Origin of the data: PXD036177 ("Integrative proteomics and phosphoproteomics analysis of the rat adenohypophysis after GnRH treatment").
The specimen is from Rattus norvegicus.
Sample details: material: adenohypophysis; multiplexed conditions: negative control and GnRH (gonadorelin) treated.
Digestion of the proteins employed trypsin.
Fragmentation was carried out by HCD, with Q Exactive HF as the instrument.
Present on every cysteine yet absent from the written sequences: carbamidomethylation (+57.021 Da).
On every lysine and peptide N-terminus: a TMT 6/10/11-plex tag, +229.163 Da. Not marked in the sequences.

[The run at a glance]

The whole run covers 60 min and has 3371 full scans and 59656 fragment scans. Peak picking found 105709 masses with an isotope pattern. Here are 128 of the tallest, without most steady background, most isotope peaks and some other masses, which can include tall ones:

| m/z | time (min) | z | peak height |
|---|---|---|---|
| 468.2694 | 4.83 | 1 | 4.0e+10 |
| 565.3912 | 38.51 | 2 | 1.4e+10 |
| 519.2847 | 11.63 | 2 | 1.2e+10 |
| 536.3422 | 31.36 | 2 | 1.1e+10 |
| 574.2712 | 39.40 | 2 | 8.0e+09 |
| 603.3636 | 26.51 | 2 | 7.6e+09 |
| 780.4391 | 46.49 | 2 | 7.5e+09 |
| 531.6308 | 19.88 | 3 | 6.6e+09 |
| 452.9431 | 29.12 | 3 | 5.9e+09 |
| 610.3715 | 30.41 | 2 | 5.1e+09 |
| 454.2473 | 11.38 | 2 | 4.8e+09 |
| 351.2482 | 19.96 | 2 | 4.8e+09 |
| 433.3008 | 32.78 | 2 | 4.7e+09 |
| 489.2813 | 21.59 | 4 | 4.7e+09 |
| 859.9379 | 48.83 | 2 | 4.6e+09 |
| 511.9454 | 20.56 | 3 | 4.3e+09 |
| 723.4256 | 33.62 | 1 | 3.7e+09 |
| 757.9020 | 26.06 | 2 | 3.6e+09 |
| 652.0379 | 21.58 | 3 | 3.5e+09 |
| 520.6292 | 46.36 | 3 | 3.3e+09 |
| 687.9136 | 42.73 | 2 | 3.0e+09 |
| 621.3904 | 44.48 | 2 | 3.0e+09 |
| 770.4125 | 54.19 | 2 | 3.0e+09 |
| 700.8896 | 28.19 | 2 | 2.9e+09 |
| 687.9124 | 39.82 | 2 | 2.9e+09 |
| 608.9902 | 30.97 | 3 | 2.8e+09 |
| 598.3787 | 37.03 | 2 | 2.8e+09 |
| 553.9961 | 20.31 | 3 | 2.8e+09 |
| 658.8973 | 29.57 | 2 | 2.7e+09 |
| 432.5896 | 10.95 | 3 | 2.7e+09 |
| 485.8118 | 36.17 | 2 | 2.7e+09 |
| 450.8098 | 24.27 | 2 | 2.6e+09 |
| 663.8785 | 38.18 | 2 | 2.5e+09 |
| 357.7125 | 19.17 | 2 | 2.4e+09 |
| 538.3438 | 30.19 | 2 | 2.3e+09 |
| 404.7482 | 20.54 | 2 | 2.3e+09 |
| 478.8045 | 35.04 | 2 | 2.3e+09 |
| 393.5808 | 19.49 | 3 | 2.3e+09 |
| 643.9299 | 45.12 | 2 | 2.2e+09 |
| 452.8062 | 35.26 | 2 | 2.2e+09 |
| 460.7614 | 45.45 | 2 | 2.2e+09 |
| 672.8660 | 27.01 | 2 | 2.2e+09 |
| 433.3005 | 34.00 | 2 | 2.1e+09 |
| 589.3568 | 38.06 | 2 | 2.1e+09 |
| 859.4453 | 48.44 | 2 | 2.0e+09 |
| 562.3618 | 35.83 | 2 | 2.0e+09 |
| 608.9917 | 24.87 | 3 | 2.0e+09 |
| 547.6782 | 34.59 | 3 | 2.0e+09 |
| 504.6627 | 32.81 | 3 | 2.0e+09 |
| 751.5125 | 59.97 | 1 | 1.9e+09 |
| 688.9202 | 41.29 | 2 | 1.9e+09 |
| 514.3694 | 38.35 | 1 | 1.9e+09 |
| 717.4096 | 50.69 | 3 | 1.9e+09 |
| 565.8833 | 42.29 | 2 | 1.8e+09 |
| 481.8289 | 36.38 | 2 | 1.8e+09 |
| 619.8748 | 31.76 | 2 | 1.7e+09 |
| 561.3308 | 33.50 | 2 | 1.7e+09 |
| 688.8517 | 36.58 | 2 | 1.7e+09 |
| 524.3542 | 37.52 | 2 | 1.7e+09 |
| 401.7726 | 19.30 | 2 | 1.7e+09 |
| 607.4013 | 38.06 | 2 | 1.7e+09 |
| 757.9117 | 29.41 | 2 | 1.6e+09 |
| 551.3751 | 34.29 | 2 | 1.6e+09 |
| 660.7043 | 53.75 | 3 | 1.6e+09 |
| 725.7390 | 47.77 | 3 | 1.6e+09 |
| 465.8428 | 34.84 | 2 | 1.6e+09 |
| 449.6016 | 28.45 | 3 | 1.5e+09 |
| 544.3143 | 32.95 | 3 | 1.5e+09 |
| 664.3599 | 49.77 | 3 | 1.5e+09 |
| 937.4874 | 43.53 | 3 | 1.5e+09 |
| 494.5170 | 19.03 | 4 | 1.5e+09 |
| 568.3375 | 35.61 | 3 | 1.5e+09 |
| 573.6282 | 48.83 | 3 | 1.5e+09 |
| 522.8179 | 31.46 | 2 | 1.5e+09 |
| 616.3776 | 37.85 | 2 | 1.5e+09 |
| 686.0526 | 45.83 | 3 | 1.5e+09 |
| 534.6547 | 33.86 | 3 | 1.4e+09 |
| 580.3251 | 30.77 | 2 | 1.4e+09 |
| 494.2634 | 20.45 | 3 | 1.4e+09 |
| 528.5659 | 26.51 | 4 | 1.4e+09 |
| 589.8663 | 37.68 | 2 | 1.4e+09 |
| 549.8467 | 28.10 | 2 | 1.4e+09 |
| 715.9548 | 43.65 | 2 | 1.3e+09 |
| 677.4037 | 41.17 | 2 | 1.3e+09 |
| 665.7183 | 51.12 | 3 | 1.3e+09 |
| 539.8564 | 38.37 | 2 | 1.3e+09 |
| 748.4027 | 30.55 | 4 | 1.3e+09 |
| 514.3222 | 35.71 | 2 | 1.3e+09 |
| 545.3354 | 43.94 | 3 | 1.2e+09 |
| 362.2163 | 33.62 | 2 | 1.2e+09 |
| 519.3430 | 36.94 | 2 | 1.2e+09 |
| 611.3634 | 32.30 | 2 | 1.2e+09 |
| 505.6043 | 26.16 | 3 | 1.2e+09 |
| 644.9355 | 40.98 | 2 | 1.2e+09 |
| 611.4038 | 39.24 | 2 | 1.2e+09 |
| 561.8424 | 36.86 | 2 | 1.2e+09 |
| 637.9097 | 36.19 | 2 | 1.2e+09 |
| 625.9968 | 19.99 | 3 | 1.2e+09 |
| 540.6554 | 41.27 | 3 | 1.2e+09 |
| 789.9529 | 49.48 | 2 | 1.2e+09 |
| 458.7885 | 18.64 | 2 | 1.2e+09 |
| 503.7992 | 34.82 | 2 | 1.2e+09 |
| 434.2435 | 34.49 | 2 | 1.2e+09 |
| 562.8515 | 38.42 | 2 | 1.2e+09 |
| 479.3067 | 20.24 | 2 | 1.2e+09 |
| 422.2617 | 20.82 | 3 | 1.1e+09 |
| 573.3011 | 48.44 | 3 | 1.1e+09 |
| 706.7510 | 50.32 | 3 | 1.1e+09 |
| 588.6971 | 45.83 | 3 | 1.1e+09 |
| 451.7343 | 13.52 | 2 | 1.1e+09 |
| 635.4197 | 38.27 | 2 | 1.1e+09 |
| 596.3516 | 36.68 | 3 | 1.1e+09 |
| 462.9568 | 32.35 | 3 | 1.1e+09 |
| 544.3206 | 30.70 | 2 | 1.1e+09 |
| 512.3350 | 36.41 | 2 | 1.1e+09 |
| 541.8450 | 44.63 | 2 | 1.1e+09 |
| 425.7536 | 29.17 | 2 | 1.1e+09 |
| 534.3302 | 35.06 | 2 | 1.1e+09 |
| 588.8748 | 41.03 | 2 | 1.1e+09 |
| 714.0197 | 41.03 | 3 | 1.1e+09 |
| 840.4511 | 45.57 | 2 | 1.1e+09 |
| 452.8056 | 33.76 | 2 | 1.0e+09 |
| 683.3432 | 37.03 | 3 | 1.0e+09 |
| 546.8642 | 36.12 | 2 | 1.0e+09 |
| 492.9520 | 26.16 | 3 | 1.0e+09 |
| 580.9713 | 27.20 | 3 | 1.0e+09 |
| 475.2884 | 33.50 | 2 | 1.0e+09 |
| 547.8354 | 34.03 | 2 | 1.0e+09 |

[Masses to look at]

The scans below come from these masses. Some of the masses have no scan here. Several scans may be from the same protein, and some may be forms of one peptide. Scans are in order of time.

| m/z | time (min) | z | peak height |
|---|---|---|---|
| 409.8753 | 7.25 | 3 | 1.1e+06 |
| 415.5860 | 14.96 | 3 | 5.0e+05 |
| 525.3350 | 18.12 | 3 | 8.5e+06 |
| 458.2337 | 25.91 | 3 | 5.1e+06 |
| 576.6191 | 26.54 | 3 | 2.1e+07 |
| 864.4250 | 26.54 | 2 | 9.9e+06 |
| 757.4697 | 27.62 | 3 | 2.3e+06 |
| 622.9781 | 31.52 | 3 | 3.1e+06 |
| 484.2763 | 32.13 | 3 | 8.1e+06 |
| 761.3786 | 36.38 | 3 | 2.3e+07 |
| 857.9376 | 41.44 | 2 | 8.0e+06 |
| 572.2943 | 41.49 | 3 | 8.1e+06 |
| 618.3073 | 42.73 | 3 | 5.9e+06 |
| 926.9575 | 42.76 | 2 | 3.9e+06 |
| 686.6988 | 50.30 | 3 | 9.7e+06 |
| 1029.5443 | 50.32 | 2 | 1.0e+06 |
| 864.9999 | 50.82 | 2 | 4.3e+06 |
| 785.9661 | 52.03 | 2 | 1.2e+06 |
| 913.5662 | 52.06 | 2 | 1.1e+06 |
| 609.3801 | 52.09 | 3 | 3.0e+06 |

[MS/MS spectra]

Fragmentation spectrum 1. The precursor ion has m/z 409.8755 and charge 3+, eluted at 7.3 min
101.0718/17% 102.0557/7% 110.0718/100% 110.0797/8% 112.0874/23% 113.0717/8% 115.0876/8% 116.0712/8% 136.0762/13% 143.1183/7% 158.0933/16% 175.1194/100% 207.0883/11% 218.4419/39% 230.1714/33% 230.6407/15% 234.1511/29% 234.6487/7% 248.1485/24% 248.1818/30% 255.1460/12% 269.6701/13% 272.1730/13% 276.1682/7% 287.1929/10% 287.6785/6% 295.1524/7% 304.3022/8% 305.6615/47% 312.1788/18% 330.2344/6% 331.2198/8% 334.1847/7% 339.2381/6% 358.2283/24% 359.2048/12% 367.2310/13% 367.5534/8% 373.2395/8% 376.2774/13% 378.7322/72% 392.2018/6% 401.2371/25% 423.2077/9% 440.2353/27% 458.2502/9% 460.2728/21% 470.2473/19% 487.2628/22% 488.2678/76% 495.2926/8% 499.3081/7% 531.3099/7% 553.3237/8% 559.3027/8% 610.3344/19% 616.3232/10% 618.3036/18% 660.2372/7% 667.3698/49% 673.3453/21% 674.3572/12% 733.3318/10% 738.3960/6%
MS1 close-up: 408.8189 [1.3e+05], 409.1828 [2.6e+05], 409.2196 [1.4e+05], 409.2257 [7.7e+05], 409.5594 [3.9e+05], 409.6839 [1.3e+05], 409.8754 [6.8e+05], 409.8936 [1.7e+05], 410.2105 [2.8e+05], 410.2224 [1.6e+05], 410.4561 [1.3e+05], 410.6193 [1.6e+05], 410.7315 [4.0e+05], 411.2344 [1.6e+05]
Proposed peptides:
* QHDMQSPR	0.99
Assignments: immonium Q at 101.0718 | immonium H at 110.0718 | immonium R-NH3 at 112.0874 | y1-NH3 at 158.0933 | y1 at 175.1194 | intact tag at 230.1714 | b2 2+ at 248.1485 | y2-NH3 at 255.1460 | y2 at 272.1730 | b3 2+ at 305.6615 | a1 at 330.2344 | b1 at 358.2283 | y3 at 359.2048 | y4 at 487.2628 | b2 at 495.2926 | y5 at 618.3036 | y6 at 733.3318

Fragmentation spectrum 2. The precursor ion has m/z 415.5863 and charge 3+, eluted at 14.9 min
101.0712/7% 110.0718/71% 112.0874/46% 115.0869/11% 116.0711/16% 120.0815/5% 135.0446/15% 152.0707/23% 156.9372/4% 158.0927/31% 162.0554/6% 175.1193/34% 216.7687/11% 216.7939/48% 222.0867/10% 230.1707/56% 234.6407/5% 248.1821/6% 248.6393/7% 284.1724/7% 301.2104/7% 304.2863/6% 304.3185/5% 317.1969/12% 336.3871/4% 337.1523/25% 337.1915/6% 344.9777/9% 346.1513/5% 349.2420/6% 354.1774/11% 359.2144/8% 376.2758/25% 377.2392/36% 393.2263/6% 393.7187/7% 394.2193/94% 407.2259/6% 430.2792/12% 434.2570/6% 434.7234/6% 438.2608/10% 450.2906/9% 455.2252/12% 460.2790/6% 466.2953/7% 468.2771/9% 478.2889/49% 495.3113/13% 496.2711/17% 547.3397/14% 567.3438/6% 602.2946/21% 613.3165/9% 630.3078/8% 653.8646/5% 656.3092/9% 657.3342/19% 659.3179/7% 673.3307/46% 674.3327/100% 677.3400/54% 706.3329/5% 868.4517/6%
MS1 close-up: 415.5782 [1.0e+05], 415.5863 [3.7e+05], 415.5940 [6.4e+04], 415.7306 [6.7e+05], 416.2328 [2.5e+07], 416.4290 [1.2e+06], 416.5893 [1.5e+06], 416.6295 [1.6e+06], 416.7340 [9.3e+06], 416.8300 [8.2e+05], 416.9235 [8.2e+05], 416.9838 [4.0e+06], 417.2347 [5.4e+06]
Proposed peptides:
* HTPLHLAAR	0.95
Assignments: immonium H at 110.0718 | immonium R-NH3 at 112.0874 | y1-NH3 at 158.0927 | y1 at 175.1193 | intact tag at 230.1707 | b2 2+ at 234.6407 | y5 2+ at 284.1724 | y3 at 317.1969 | y4 at 430.2792 | b2 at 468.2771 | y5 at 567.3438

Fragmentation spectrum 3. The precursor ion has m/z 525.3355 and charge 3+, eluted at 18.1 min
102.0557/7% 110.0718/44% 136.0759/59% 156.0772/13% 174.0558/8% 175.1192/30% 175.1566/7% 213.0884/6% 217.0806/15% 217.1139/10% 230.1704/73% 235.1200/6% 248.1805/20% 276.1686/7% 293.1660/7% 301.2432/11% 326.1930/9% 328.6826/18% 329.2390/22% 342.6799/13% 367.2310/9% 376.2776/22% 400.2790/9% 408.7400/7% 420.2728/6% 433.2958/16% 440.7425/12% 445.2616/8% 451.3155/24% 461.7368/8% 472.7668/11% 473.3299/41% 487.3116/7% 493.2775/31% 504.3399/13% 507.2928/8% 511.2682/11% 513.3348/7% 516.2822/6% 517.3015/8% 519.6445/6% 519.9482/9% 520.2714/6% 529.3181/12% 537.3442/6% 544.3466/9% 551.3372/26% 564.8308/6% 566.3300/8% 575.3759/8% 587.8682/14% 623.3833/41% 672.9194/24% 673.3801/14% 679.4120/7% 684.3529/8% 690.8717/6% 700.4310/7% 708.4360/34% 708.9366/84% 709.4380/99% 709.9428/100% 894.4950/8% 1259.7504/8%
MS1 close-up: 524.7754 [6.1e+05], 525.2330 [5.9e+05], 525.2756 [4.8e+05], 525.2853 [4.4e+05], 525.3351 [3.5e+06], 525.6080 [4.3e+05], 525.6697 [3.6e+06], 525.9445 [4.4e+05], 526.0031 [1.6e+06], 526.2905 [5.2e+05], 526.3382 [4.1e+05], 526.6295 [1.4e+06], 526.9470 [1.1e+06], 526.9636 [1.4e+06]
Proposed peptides:
* VASGEAKPK	0.99
Assignments: immonium E at 102.0557 | intact tag at 230.1704 | a1 at 301.2432 | b1 at 329.2390 | y1 at 376.2776 | b2 at 400.2790 | y4 2+ at 451.3155 | y2 at 473.3299 | b3 at 487.3116 | y6 2+ at 544.3466 | b7 2+ at 551.3372 | y7 2+ at 587.8682 | y8 2+ at 623.3833 | b5 at 673.3801

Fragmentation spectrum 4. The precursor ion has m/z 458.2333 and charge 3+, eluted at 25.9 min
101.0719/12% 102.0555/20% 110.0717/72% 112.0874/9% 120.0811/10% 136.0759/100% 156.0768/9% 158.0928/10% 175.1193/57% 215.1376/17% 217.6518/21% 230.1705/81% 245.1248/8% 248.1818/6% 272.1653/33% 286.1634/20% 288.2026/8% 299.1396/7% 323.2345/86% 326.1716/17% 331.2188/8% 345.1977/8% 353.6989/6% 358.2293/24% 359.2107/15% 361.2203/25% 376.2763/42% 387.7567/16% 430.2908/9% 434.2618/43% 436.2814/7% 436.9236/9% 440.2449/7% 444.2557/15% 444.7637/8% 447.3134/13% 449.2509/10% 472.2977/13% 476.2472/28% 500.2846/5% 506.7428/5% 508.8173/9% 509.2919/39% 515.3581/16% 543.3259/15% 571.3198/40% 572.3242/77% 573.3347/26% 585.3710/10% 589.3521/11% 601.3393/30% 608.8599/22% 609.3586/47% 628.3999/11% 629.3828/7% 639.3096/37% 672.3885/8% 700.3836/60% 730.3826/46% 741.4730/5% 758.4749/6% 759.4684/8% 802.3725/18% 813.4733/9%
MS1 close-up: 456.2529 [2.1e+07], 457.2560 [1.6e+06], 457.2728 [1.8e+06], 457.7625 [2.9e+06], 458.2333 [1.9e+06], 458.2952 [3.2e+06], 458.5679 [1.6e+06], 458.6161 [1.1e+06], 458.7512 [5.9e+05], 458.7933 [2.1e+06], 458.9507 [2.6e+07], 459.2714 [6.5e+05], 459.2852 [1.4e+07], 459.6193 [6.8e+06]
Proposed peptides:
* FGHYYDVSR	0.99
Assignments: immonium H at 110.0717 | immonium R-NH3 at 112.0874 | immonium F at 120.0811 | immonium Y at 136.0759 | y1-NH3 at 158.0928 | y1 at 175.1193 | intact tag at 230.1705 | y2-NH3 at 245.1248 | b3 2+ at 286.1634 | y3 at 361.2203 | b2 at 434.2618 | y4 at 476.2472 | b6 2+ at 506.7428 | a3 at 543.3259 | b3 at 571.3198 | y5 at 639.3096 | y6 at 802.3725

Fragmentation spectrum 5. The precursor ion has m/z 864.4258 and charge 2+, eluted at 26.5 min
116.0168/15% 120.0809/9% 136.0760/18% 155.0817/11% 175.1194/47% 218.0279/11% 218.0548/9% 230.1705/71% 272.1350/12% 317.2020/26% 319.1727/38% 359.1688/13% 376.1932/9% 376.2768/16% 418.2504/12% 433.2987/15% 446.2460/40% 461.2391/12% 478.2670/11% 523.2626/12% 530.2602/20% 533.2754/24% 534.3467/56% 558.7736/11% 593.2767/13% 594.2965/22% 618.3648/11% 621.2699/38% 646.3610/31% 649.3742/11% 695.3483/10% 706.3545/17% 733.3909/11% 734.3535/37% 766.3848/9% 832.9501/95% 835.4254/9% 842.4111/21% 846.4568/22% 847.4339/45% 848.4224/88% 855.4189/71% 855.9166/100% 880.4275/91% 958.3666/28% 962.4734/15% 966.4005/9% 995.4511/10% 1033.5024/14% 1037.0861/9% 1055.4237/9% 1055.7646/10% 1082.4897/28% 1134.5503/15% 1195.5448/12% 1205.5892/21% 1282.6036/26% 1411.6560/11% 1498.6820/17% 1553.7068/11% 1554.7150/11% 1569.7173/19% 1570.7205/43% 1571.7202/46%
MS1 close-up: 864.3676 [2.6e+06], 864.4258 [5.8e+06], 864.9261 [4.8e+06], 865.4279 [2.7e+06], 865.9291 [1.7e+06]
Proposed peptides:
* SESLSDNATAFSNR	0.99
Assignments: immonium F at 120.0809 | y1 at 175.1194 | intact tag at 230.1705 | y2-NH3 at 272.1350 | b1 at 317.2020 | y3-NH3 at 359.1688 | y3 at 376.1932 | a2 at 418.2504 | b2 at 446.2460 | y4 at 523.2626 | b3 at 533.2754 | y5 at 594.2965 | a4 at 618.3648 | b4 at 646.3610 | y6 at 695.3483 | b5 at 733.3909 | y7 at 766.3848 | b6 at 848.4224 | p-H2O 2+ at 855.4189 | p-NH3 2+ at 855.9166 | y8 at 880.4275 | b7 at 962.4734 | y9 at 995.4511 | b8 at 1033.5024 | y10 at 1082.4897 | b9 at 1134.5503 | b10 at 1205.5892 | y12 at 1282.6036 | y13 at 1411.6560

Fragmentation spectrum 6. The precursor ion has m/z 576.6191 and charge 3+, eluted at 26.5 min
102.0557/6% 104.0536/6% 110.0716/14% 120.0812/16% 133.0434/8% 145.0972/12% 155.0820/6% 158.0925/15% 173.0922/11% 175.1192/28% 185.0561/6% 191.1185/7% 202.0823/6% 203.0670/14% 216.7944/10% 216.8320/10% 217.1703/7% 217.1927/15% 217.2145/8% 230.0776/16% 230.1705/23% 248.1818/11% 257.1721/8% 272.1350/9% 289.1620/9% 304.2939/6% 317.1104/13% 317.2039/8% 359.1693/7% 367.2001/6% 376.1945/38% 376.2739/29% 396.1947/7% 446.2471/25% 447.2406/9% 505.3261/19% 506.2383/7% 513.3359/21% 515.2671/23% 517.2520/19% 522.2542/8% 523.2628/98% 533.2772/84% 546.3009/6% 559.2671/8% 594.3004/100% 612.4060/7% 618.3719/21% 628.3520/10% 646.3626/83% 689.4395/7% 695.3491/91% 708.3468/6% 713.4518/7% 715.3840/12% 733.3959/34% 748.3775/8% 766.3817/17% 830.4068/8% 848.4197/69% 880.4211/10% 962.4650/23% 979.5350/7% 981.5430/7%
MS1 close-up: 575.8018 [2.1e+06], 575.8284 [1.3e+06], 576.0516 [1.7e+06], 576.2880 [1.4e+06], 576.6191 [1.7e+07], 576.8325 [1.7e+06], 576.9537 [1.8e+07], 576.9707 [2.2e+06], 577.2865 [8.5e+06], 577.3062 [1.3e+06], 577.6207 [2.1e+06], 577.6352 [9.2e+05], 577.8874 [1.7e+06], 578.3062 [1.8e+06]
Same neutral mass as scan 5, in a different charge state and at about the same time. Recurring here: scan 5's b7, y1, y3, y4, y5, y6, y7 and y8.
Proposed peptides:
* SESLSDNATAFSNR	0.99
Assignments: immonium E at 102.0557 | immonium F at 120.0812 | int(AT-CO) at 145.0972 | int(AT-H2O) at 155.0820 | y1-NH3 at 158.0925 | int(AT) at 173.0922 | y1 at 175.1192 | int(SD-H2O) at 185.0561 | int(SN) at 202.0823 | int(SD) at 203.0670 | int(DN) at 230.0776 | intact tag at 230.1705 | y2-NH3 at 272.1350 | y2 at 289.1620 | int(SDN) at 317.1104 | b1 at 317.2039 | y3-NH3 at 359.1693 | y3 at 376.1945 | b2 at 446.2471 | y4-NH3 at 506.2383 | b3-H2O at 515.2671 | y4 at 523.2628 | b3 at 533.2772 | y5 at 594.3004 | b4-H2O at 628.3520 | b4 at 646.3626 | y6 at 695.3491 | b5-H2O at 715.3840 | b5 at 733.3959 | y7-H2O at 748.3775 | y7 at 766.3817 | b6-H2O at 830.4068 | b6 at 848.4197 | y8 at 880.4211 | b7 at 962.4650

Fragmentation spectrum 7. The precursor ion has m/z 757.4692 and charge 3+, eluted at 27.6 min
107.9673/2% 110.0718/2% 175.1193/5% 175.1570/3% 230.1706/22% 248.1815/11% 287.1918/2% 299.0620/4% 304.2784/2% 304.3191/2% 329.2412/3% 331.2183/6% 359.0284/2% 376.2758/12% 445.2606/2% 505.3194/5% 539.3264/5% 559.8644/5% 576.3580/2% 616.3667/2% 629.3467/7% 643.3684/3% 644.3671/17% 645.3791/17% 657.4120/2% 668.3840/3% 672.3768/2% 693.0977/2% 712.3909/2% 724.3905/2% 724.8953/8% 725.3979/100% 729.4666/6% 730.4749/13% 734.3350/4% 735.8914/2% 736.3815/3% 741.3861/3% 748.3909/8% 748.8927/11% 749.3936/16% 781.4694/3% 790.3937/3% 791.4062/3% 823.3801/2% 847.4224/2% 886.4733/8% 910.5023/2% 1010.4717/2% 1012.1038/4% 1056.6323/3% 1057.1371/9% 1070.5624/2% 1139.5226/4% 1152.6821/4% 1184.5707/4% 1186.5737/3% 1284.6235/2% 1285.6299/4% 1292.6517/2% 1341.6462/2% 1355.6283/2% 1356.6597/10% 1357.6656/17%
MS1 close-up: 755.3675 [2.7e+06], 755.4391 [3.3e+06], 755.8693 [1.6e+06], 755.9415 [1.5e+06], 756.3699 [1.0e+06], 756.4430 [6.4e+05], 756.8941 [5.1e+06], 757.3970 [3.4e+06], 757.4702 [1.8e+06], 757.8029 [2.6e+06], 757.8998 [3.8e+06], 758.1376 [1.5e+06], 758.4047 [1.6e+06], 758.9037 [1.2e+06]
Proposed peptides: no confident match
Seems to contain ions of: TNCELYEK (2+), giving y1 at 376.2758 | b2 at 445.2606 | y2 at 505.3194 | y3 at 668.3840 | b4 at 734.3350 | y4 at 781.4694 | b5 at 847.4224 | y5 at 910.5023 | b7 at 1139.5226

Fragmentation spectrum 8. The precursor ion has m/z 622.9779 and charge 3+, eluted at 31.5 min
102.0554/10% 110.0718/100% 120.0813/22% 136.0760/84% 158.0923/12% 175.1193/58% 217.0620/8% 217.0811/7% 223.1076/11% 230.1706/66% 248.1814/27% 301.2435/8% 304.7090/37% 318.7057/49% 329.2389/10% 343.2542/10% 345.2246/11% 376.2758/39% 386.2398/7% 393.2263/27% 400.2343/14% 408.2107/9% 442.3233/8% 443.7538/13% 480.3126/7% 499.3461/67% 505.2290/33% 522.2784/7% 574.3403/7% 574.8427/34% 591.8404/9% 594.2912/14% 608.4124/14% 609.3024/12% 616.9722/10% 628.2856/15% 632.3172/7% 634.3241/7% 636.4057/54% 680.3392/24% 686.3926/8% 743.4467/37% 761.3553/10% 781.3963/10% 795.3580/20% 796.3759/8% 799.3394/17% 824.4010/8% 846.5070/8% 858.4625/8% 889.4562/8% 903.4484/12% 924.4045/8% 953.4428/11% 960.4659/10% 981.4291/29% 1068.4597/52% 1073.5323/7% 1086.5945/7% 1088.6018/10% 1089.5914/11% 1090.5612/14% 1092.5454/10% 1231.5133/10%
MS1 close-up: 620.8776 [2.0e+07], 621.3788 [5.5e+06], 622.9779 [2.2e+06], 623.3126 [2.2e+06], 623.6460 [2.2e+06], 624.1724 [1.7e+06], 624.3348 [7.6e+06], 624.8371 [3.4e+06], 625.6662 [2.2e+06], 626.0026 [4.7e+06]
Proposed peptides:
* VIGHYSGEDATDAFR	0.99
Assignments: immonium E at 102.0554 | immonium H at 110.0718 | immonium F at 120.0813 | immonium Y at 136.0760 | y1-NH3 at 158.0923 | y1 at 175.1193 | int(TD) at 217.0811 | intact tag at 230.1706 | a1 at 301.2435 | b4 2+ at 318.7057 | b1 at 329.2389 | y3 at 393.2263 | b5 2+ at 400.2343 | b2 at 442.3233 | b6 2+ at 443.7538 | b3 at 499.3461 | b9 2+ at 594.2912 | a4 at 608.4124 | y5 at 609.3024 | p-H2O 3+ at 616.9722 | b4 at 636.4057 | y6 at 680.3392 | y7 at 795.3580 | y8 at 924.4045 | y9 at 981.4291 | y10 at 1068.4597 | y11 at 1231.5133

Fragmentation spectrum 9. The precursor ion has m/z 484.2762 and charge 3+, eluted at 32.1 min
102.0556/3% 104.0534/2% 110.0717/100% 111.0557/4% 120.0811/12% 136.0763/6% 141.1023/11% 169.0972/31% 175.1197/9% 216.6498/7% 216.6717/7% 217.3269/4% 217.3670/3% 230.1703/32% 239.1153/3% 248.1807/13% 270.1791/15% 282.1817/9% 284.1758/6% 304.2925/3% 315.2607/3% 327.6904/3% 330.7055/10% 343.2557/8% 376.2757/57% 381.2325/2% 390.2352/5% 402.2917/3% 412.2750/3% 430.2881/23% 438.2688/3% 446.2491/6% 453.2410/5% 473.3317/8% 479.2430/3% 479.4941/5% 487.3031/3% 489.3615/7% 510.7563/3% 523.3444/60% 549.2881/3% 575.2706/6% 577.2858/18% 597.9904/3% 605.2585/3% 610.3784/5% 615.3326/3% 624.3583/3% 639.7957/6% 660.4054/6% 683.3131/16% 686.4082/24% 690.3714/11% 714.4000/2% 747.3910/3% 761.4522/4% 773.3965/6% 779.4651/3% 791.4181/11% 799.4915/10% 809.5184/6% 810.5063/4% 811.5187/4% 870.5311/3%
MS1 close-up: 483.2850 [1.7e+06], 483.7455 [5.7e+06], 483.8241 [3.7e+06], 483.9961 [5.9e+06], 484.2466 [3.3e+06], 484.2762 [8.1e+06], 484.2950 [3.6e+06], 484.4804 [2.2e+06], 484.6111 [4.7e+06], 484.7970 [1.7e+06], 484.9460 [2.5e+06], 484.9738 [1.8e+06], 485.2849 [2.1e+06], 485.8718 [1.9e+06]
Proposed peptides:
* ESMITHFK	0.99
Assignments: immonium E at 102.0556 | immonium M at 104.0534 | immonium H at 110.0717 | immonium F at 120.0811 | intact tag at 230.1703 | int(TH) at 239.1153 | y3 2+ at 330.7055 | y1 at 376.2757 | y4 2+ at 381.2325 | b2 at 446.2491 | y2 at 523.3444 | a3 at 549.2881 | b3 at 577.2858 | y3 at 660.4054 | b4 at 690.3714 | y4 at 761.4522 | b5 at 791.4181
Probably mixed in: VGDNVLHLAQR (3+), giving y1 at 175.1197 | y4 at 487.3031 | b4 at 615.3326 | y5 at 624.3583 | b5 at 714.4000

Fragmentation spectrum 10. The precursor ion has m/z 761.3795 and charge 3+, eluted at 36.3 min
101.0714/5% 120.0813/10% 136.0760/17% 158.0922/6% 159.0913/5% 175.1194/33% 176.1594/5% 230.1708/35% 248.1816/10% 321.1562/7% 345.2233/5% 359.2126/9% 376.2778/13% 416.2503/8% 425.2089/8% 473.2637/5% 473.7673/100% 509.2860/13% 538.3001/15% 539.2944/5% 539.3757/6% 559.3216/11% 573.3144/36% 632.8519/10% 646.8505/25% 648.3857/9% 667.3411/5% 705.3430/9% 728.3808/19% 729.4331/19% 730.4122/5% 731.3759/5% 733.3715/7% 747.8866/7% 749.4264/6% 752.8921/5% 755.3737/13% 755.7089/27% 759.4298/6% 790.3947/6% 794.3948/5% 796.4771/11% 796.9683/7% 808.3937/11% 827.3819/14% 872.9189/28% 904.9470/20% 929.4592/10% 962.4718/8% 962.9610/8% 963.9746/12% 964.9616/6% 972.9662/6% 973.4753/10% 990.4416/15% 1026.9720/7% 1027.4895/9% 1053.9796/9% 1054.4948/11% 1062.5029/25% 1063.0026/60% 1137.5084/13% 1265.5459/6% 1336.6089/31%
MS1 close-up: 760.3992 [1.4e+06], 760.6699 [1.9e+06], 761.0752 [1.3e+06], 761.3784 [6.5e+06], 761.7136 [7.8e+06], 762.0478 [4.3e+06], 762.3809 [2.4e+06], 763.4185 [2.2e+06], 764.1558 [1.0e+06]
Proposed peptides:
* EDKDAQFYCELSYR	0.99
Assignments: immonium Q at 101.0714 | immonium F at 120.0813 | immonium Y at 136.0760 | y1-NH3 at 158.0922 | y1 at 175.1194 | intact tag at 230.1708 | y2-NH3 at 321.1562 | b1 at 359.2126 | b3 2+ at 416.2503 | y3 at 425.2089 | b4 2+ at 473.7673 | b5 2+ at 509.2860 | y4 at 538.3001 | b6 2+ at 573.3144 | b7 2+ at 646.8505 | y5 at 667.3411 | b8 2+ at 728.3808 | p-H2O 3+ at 755.3737 | p-NH3 3+ at 755.7089 | b9 2+ at 808.3937 | y6 at 827.3819 | b10 2+ at 872.9189 | y12 2+ at 904.9470 | b11 2+ at 929.4592 | y13 2+ at 962.4718 | b12-H2O 2+ at 963.9746 | b12 2+ at 972.9662 | b12 2+ isotope at 973.4753 | y7 at 990.4416 | b13 2+ at 1054.4948 | y8 at 1137.5084 | y9 at 1265.5459 | y10 at 1336.6089

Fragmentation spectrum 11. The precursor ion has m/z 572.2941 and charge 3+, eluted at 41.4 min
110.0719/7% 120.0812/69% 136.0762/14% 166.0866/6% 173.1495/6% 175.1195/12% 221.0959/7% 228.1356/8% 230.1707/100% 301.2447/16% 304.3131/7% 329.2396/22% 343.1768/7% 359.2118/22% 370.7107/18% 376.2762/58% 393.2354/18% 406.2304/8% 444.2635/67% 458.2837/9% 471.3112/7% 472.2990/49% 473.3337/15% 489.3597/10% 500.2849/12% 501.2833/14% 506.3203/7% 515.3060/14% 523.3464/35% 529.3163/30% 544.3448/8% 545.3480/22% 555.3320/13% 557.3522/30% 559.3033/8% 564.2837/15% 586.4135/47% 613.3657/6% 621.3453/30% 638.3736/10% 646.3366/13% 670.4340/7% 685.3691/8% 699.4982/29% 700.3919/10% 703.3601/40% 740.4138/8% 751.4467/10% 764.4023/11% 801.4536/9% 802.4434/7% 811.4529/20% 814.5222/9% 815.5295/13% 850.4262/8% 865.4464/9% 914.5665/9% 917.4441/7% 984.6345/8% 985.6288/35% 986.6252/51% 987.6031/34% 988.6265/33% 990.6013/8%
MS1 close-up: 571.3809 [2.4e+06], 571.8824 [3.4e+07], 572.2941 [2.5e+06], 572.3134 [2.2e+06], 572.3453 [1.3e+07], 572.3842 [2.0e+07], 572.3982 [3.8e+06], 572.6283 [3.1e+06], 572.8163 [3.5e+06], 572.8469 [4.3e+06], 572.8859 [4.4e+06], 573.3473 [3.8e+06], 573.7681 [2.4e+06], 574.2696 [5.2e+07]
Proposed peptides:
* GGGTGSGFTSLLM(ox)ER	0.85
Assignments: immonium F at 120.0812 | y1 at 175.1195 | intact tag at 230.1707 | y4-CH4SO at 500.2849 | b5 at 559.3033 | y4 at 564.2837 | y5-CH4SO at 613.3657 | b6 at 646.3366 | b7 at 703.3601 | y6 at 764.4023 | y7-CH4SO at 801.4536 | b8 at 850.4262 | y7 at 865.4464

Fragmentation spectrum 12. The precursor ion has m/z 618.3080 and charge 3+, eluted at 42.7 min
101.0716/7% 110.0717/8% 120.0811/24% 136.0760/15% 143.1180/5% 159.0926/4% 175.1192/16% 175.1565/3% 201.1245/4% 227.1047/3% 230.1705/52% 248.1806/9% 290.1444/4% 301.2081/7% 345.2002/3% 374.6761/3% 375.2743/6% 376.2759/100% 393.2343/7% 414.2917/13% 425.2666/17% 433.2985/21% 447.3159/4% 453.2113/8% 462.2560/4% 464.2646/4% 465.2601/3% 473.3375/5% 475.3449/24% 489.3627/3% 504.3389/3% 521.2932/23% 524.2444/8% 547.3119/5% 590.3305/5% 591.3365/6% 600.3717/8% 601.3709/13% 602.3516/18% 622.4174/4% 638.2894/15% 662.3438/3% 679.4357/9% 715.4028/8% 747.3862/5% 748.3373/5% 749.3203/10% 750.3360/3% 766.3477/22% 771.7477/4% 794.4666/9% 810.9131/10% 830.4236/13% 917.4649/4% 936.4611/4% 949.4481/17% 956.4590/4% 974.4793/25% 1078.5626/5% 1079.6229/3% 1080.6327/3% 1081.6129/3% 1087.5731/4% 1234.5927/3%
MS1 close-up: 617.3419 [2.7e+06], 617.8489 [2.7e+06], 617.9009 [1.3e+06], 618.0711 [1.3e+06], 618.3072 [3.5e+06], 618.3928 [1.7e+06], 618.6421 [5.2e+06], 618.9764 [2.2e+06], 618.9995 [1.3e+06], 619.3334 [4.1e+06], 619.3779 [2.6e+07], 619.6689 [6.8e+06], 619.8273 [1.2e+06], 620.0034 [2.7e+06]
Proposed peptides:
* ALWDDSGIQNAYDR	0.99
Assignments: immonium Q at 101.0716 | immonium Y at 136.0760 | immonium W at 159.0926 | y1 at 175.1192 | y3 2+ at 227.1047 | intact tag at 230.1705 | y2 at 290.1444 | b1 at 301.2081 | y6-H2O 2+ at 374.6761 | b2 at 414.2917 | y3 at 453.2113 | y4 at 524.2444 | b3 at 600.3717 | y5 at 638.2894 | b4 at 715.4028 | y6-H2O at 748.3373 | y6-NH3 at 749.3203 | y6 at 766.3477 | b5 at 830.4236 | b6 at 917.4649 | y8 at 936.4611 | b7-H2O at 956.4590 | b7 at 974.4793 | b8 at 1087.5731

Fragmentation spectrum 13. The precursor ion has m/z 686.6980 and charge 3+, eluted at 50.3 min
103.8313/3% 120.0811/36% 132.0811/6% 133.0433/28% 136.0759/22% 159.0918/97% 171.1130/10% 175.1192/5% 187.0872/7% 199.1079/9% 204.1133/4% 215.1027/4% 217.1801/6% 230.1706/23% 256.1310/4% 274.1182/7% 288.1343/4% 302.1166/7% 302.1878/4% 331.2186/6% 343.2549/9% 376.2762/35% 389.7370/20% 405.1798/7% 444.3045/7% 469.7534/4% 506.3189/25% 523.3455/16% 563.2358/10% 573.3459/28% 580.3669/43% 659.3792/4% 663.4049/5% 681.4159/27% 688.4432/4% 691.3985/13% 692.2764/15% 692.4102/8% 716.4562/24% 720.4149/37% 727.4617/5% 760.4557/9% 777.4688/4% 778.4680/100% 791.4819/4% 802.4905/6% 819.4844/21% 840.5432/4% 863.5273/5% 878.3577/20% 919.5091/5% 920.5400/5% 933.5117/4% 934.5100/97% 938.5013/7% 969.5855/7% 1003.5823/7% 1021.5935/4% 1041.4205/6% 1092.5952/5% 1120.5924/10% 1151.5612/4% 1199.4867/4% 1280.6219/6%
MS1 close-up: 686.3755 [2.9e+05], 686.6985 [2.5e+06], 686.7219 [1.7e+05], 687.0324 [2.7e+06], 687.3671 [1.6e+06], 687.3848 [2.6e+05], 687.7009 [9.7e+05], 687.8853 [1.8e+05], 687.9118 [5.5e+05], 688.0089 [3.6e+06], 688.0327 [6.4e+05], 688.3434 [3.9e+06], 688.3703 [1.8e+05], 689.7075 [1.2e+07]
Proposed peptides:
* TIQ(deam)FVDWCPTGFK	0.99
Assignments: immonium F at 120.0811 | immonium C(cam) at 133.0433 | immonium W at 159.0918 | int(PT-CO) at 171.1130 | int(PT) at 199.1079 | int(VD) at 215.1027 | intact tag at 230.1706 | int(PTG) at 256.1310 | int(DW-CO) at 274.1182 | int(DW) at 302.1166 | b1 at 331.2186 | y1 at 376.2762 | y5 2+ at 389.7370 | b2 at 444.3045 | y6 2+ at 469.7534 | y2-NH3 at 506.3189 | y2 at 523.3455 | b3 at 573.3459 | y3 at 580.3669 | y4-H2O at 663.4049 | y4 at 681.4159 | b4 at 720.4149 | y5-H2O at 760.4557 | y5 at 778.4680 | b5 at 819.4844 | b6 at 934.5100 | y6 at 938.5013 | a7 at 1092.5952 | b7 at 1120.5924 | b8 at 1280.6219

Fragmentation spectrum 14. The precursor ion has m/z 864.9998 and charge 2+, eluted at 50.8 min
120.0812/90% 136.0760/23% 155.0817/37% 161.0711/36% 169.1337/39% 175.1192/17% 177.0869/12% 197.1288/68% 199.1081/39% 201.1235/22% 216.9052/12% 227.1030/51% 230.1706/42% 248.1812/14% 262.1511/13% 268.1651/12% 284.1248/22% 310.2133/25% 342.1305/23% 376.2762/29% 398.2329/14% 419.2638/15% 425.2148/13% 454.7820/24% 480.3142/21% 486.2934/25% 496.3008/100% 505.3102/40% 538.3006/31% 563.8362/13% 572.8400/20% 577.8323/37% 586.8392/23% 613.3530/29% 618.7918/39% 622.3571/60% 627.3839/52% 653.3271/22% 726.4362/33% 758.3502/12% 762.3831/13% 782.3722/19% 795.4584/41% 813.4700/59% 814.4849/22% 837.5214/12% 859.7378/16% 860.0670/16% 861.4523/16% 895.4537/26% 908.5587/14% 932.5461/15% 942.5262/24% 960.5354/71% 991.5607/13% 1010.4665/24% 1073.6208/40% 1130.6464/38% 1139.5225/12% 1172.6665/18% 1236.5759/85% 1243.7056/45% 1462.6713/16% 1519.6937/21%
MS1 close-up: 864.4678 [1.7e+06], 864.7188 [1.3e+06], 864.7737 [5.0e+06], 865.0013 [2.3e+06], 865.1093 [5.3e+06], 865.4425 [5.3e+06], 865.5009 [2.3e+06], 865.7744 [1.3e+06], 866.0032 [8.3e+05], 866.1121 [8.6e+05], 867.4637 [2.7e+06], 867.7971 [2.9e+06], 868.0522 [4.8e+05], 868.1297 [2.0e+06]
Proposed peptides:
* IHFPLATYAPVISA	0.99
Assignments: immonium F at 120.0812 | immonium Y at 136.0760 | y2 at 177.0869 | intact tag at 230.1706 | int(APV) at 268.1651 | int(PVI) at 310.2133 | b2 at 480.3142 | y5 at 486.2934 | b7-H2O 2+ at 496.3008 | b7 2+ at 505.3102 | b8-H2O 2+ at 577.8323 | b8 2+ at 586.8392 | b9-H2O 2+ at 613.3530 | b9 2+ at 622.3571 | b3 at 627.3839 | b5 at 837.5214 | b6 at 908.5587 | b8 at 1172.6665 | b9 at 1243.7056

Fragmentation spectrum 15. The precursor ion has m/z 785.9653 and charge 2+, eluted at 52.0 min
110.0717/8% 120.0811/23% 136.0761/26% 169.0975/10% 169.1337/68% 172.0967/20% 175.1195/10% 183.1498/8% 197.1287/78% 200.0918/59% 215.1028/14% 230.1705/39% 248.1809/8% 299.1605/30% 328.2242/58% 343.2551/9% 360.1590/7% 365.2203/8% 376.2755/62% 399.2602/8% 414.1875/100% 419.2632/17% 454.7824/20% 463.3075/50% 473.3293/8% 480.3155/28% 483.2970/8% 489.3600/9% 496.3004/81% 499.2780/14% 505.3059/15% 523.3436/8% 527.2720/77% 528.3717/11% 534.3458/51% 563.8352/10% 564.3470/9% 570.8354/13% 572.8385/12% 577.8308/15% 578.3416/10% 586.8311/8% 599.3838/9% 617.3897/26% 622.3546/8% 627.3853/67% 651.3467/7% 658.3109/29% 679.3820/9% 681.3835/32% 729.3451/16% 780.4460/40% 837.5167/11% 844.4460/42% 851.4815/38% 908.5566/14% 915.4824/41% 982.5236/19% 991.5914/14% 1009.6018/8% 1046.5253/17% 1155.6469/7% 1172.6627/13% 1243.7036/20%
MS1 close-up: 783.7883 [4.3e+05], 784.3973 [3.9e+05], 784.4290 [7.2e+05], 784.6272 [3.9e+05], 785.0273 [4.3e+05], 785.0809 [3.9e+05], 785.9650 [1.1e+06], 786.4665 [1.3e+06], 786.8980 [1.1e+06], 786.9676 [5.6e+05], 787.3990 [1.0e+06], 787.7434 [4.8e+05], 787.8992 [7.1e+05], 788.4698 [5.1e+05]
Against scan 14, the neutral mass is about 158.07 Da lighter. Shared peaks include scan 14's b3, b5, b6, b7 2+, b8, b8 2+, b9 and b9 2+. Shifted by that mass: scan 14's y5 to 328.2242 (y3 here).
Proposed peptides:
* IHFPLATYAPVI	0.99
Assignments: immonium H at 110.0717 | immonium F at 120.0811 | immonium Y at 136.0761 | intact tag at 230.1705 | y3 at 328.2242 | b1 at 343.2551 | y4 at 399.2602 | b6 2+ at 454.7824 | b2 at 480.3155 | b7-H2O 2+ at 496.3004 | b7 2+ at 505.3059 | b8-H2O 2+ at 577.8308 | b8 2+ at 586.8311 | a3 at 599.3838 | b9 2+ at 622.3546 | b3 at 627.3853 | b5 at 837.5167 | b6 at 908.5566 | b7-H2O at 991.5914 | b7 at 1009.6018 | b8 at 1172.6627 | b9 at 1243.7036

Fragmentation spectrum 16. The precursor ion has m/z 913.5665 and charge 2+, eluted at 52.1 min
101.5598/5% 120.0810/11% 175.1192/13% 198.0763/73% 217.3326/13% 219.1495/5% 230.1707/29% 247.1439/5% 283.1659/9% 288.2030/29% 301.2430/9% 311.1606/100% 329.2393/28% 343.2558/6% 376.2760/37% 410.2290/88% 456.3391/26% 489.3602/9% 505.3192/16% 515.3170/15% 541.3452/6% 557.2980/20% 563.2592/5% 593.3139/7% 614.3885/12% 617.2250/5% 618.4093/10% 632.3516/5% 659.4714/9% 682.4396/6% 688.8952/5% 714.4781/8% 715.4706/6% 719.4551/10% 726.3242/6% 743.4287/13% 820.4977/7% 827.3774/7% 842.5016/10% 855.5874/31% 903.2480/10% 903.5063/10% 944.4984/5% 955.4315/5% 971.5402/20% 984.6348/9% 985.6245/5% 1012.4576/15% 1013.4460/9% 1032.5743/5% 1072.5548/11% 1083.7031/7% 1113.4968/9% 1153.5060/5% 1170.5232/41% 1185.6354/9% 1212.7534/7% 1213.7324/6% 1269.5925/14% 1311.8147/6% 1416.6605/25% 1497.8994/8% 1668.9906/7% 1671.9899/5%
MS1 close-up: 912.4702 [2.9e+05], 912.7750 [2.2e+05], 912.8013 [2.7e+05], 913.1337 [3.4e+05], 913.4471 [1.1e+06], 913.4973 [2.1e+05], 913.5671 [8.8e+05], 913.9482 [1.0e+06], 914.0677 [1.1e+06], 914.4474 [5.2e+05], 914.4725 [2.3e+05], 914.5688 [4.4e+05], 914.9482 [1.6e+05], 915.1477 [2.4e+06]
Proposed peptides:
* VWVEVEPVGLLK	0.99
Assignments: intact tag at 230.1707 | a1 at 301.2430 | b1 at 329.2393 | y1 at 376.2760 | y2 at 489.3602 | b2 at 515.3170 | b3 at 614.3885 | y4 at 659.4714 | b4 at 743.4287 | b5 at 842.5016 | y6 at 855.5874 | b6 at 971.5402 | y7 at 984.6348 | y8 at 1083.7031 | y9 at 1212.7534 | y10 at 1311.8147 | y11 at 1497.8994

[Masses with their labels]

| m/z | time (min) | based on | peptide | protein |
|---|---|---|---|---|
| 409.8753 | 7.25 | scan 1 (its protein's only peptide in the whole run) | QHDMQSPR | Klhl26 (rests on one peptide) |
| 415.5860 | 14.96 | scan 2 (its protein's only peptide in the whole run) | HTPLHLAAR | Anks1a (rests on one peptide) |
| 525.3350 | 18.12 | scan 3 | VASGEAKPK | H1-5 |
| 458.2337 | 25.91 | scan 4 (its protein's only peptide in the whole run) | FGHYYDVSR | Elp4 (rests on one peptide) |
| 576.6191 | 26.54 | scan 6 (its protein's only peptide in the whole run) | SESLSDNATAFSNR | Vamp4 (rests on one peptide) |
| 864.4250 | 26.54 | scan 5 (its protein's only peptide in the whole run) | SESLSDNATAFSNR | Vamp4 (rests on one peptide) |
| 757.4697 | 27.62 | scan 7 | unknown | - |
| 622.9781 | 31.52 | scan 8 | VIGHYSGEDATDAFR | Fads2 |
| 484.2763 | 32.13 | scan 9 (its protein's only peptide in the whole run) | ESMITHFK | Tax1bp1 (rests on one peptide) |
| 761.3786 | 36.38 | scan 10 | EDKDAQFYCELSYR | Mcam |
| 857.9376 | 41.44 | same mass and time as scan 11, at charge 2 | GGGTGSGFTSLLM(ox)ER | Tuba1a (or a close relative) |
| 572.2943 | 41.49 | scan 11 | GGGTGSGFTSLLM(ox)ER | Tuba1a (or a close relative) |
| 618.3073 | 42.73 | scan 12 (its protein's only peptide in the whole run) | ALWDDSGIQNAYDR | Gna13 (rests on one peptide) |
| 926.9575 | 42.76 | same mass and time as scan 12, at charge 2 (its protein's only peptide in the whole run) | ALWDDSGIQNAYDR | Gna13 (rests on one peptide) |
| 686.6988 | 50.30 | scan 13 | TIQ(deam)FVDWCPTGFK | Tuba1a (or a close relative) |
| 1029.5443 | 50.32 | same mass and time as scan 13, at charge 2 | TIQ(deam)FVDWCPTGFK | Tuba1a (or a close relative) |
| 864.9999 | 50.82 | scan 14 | IHFPLATYAPVISA | Tuba1a (or a close relative) |
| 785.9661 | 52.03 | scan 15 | IHFPLATYAPVI | Tuba1a (or a close relative) |
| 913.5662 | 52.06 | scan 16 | VWVEVEPVGLLK | Mcam |
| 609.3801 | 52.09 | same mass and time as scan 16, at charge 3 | VWVEVEPVGLLK | Mcam |

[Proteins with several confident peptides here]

- Scans 10 and 16: 2 peptides of Cell surface glycoprotein MUC18 (Mcam, Q9EPF2). These scans cover residues 217-230 and 254-265 of its 648 residues.
- Scans 11, 13, 14 and 15: 4 peptides of Tubulin alpha-1A chain (Tuba1a, P68370). These scans cover residues 142-156, 265-278 and 340-352 of its 451 residues. Each could also come from a close relative.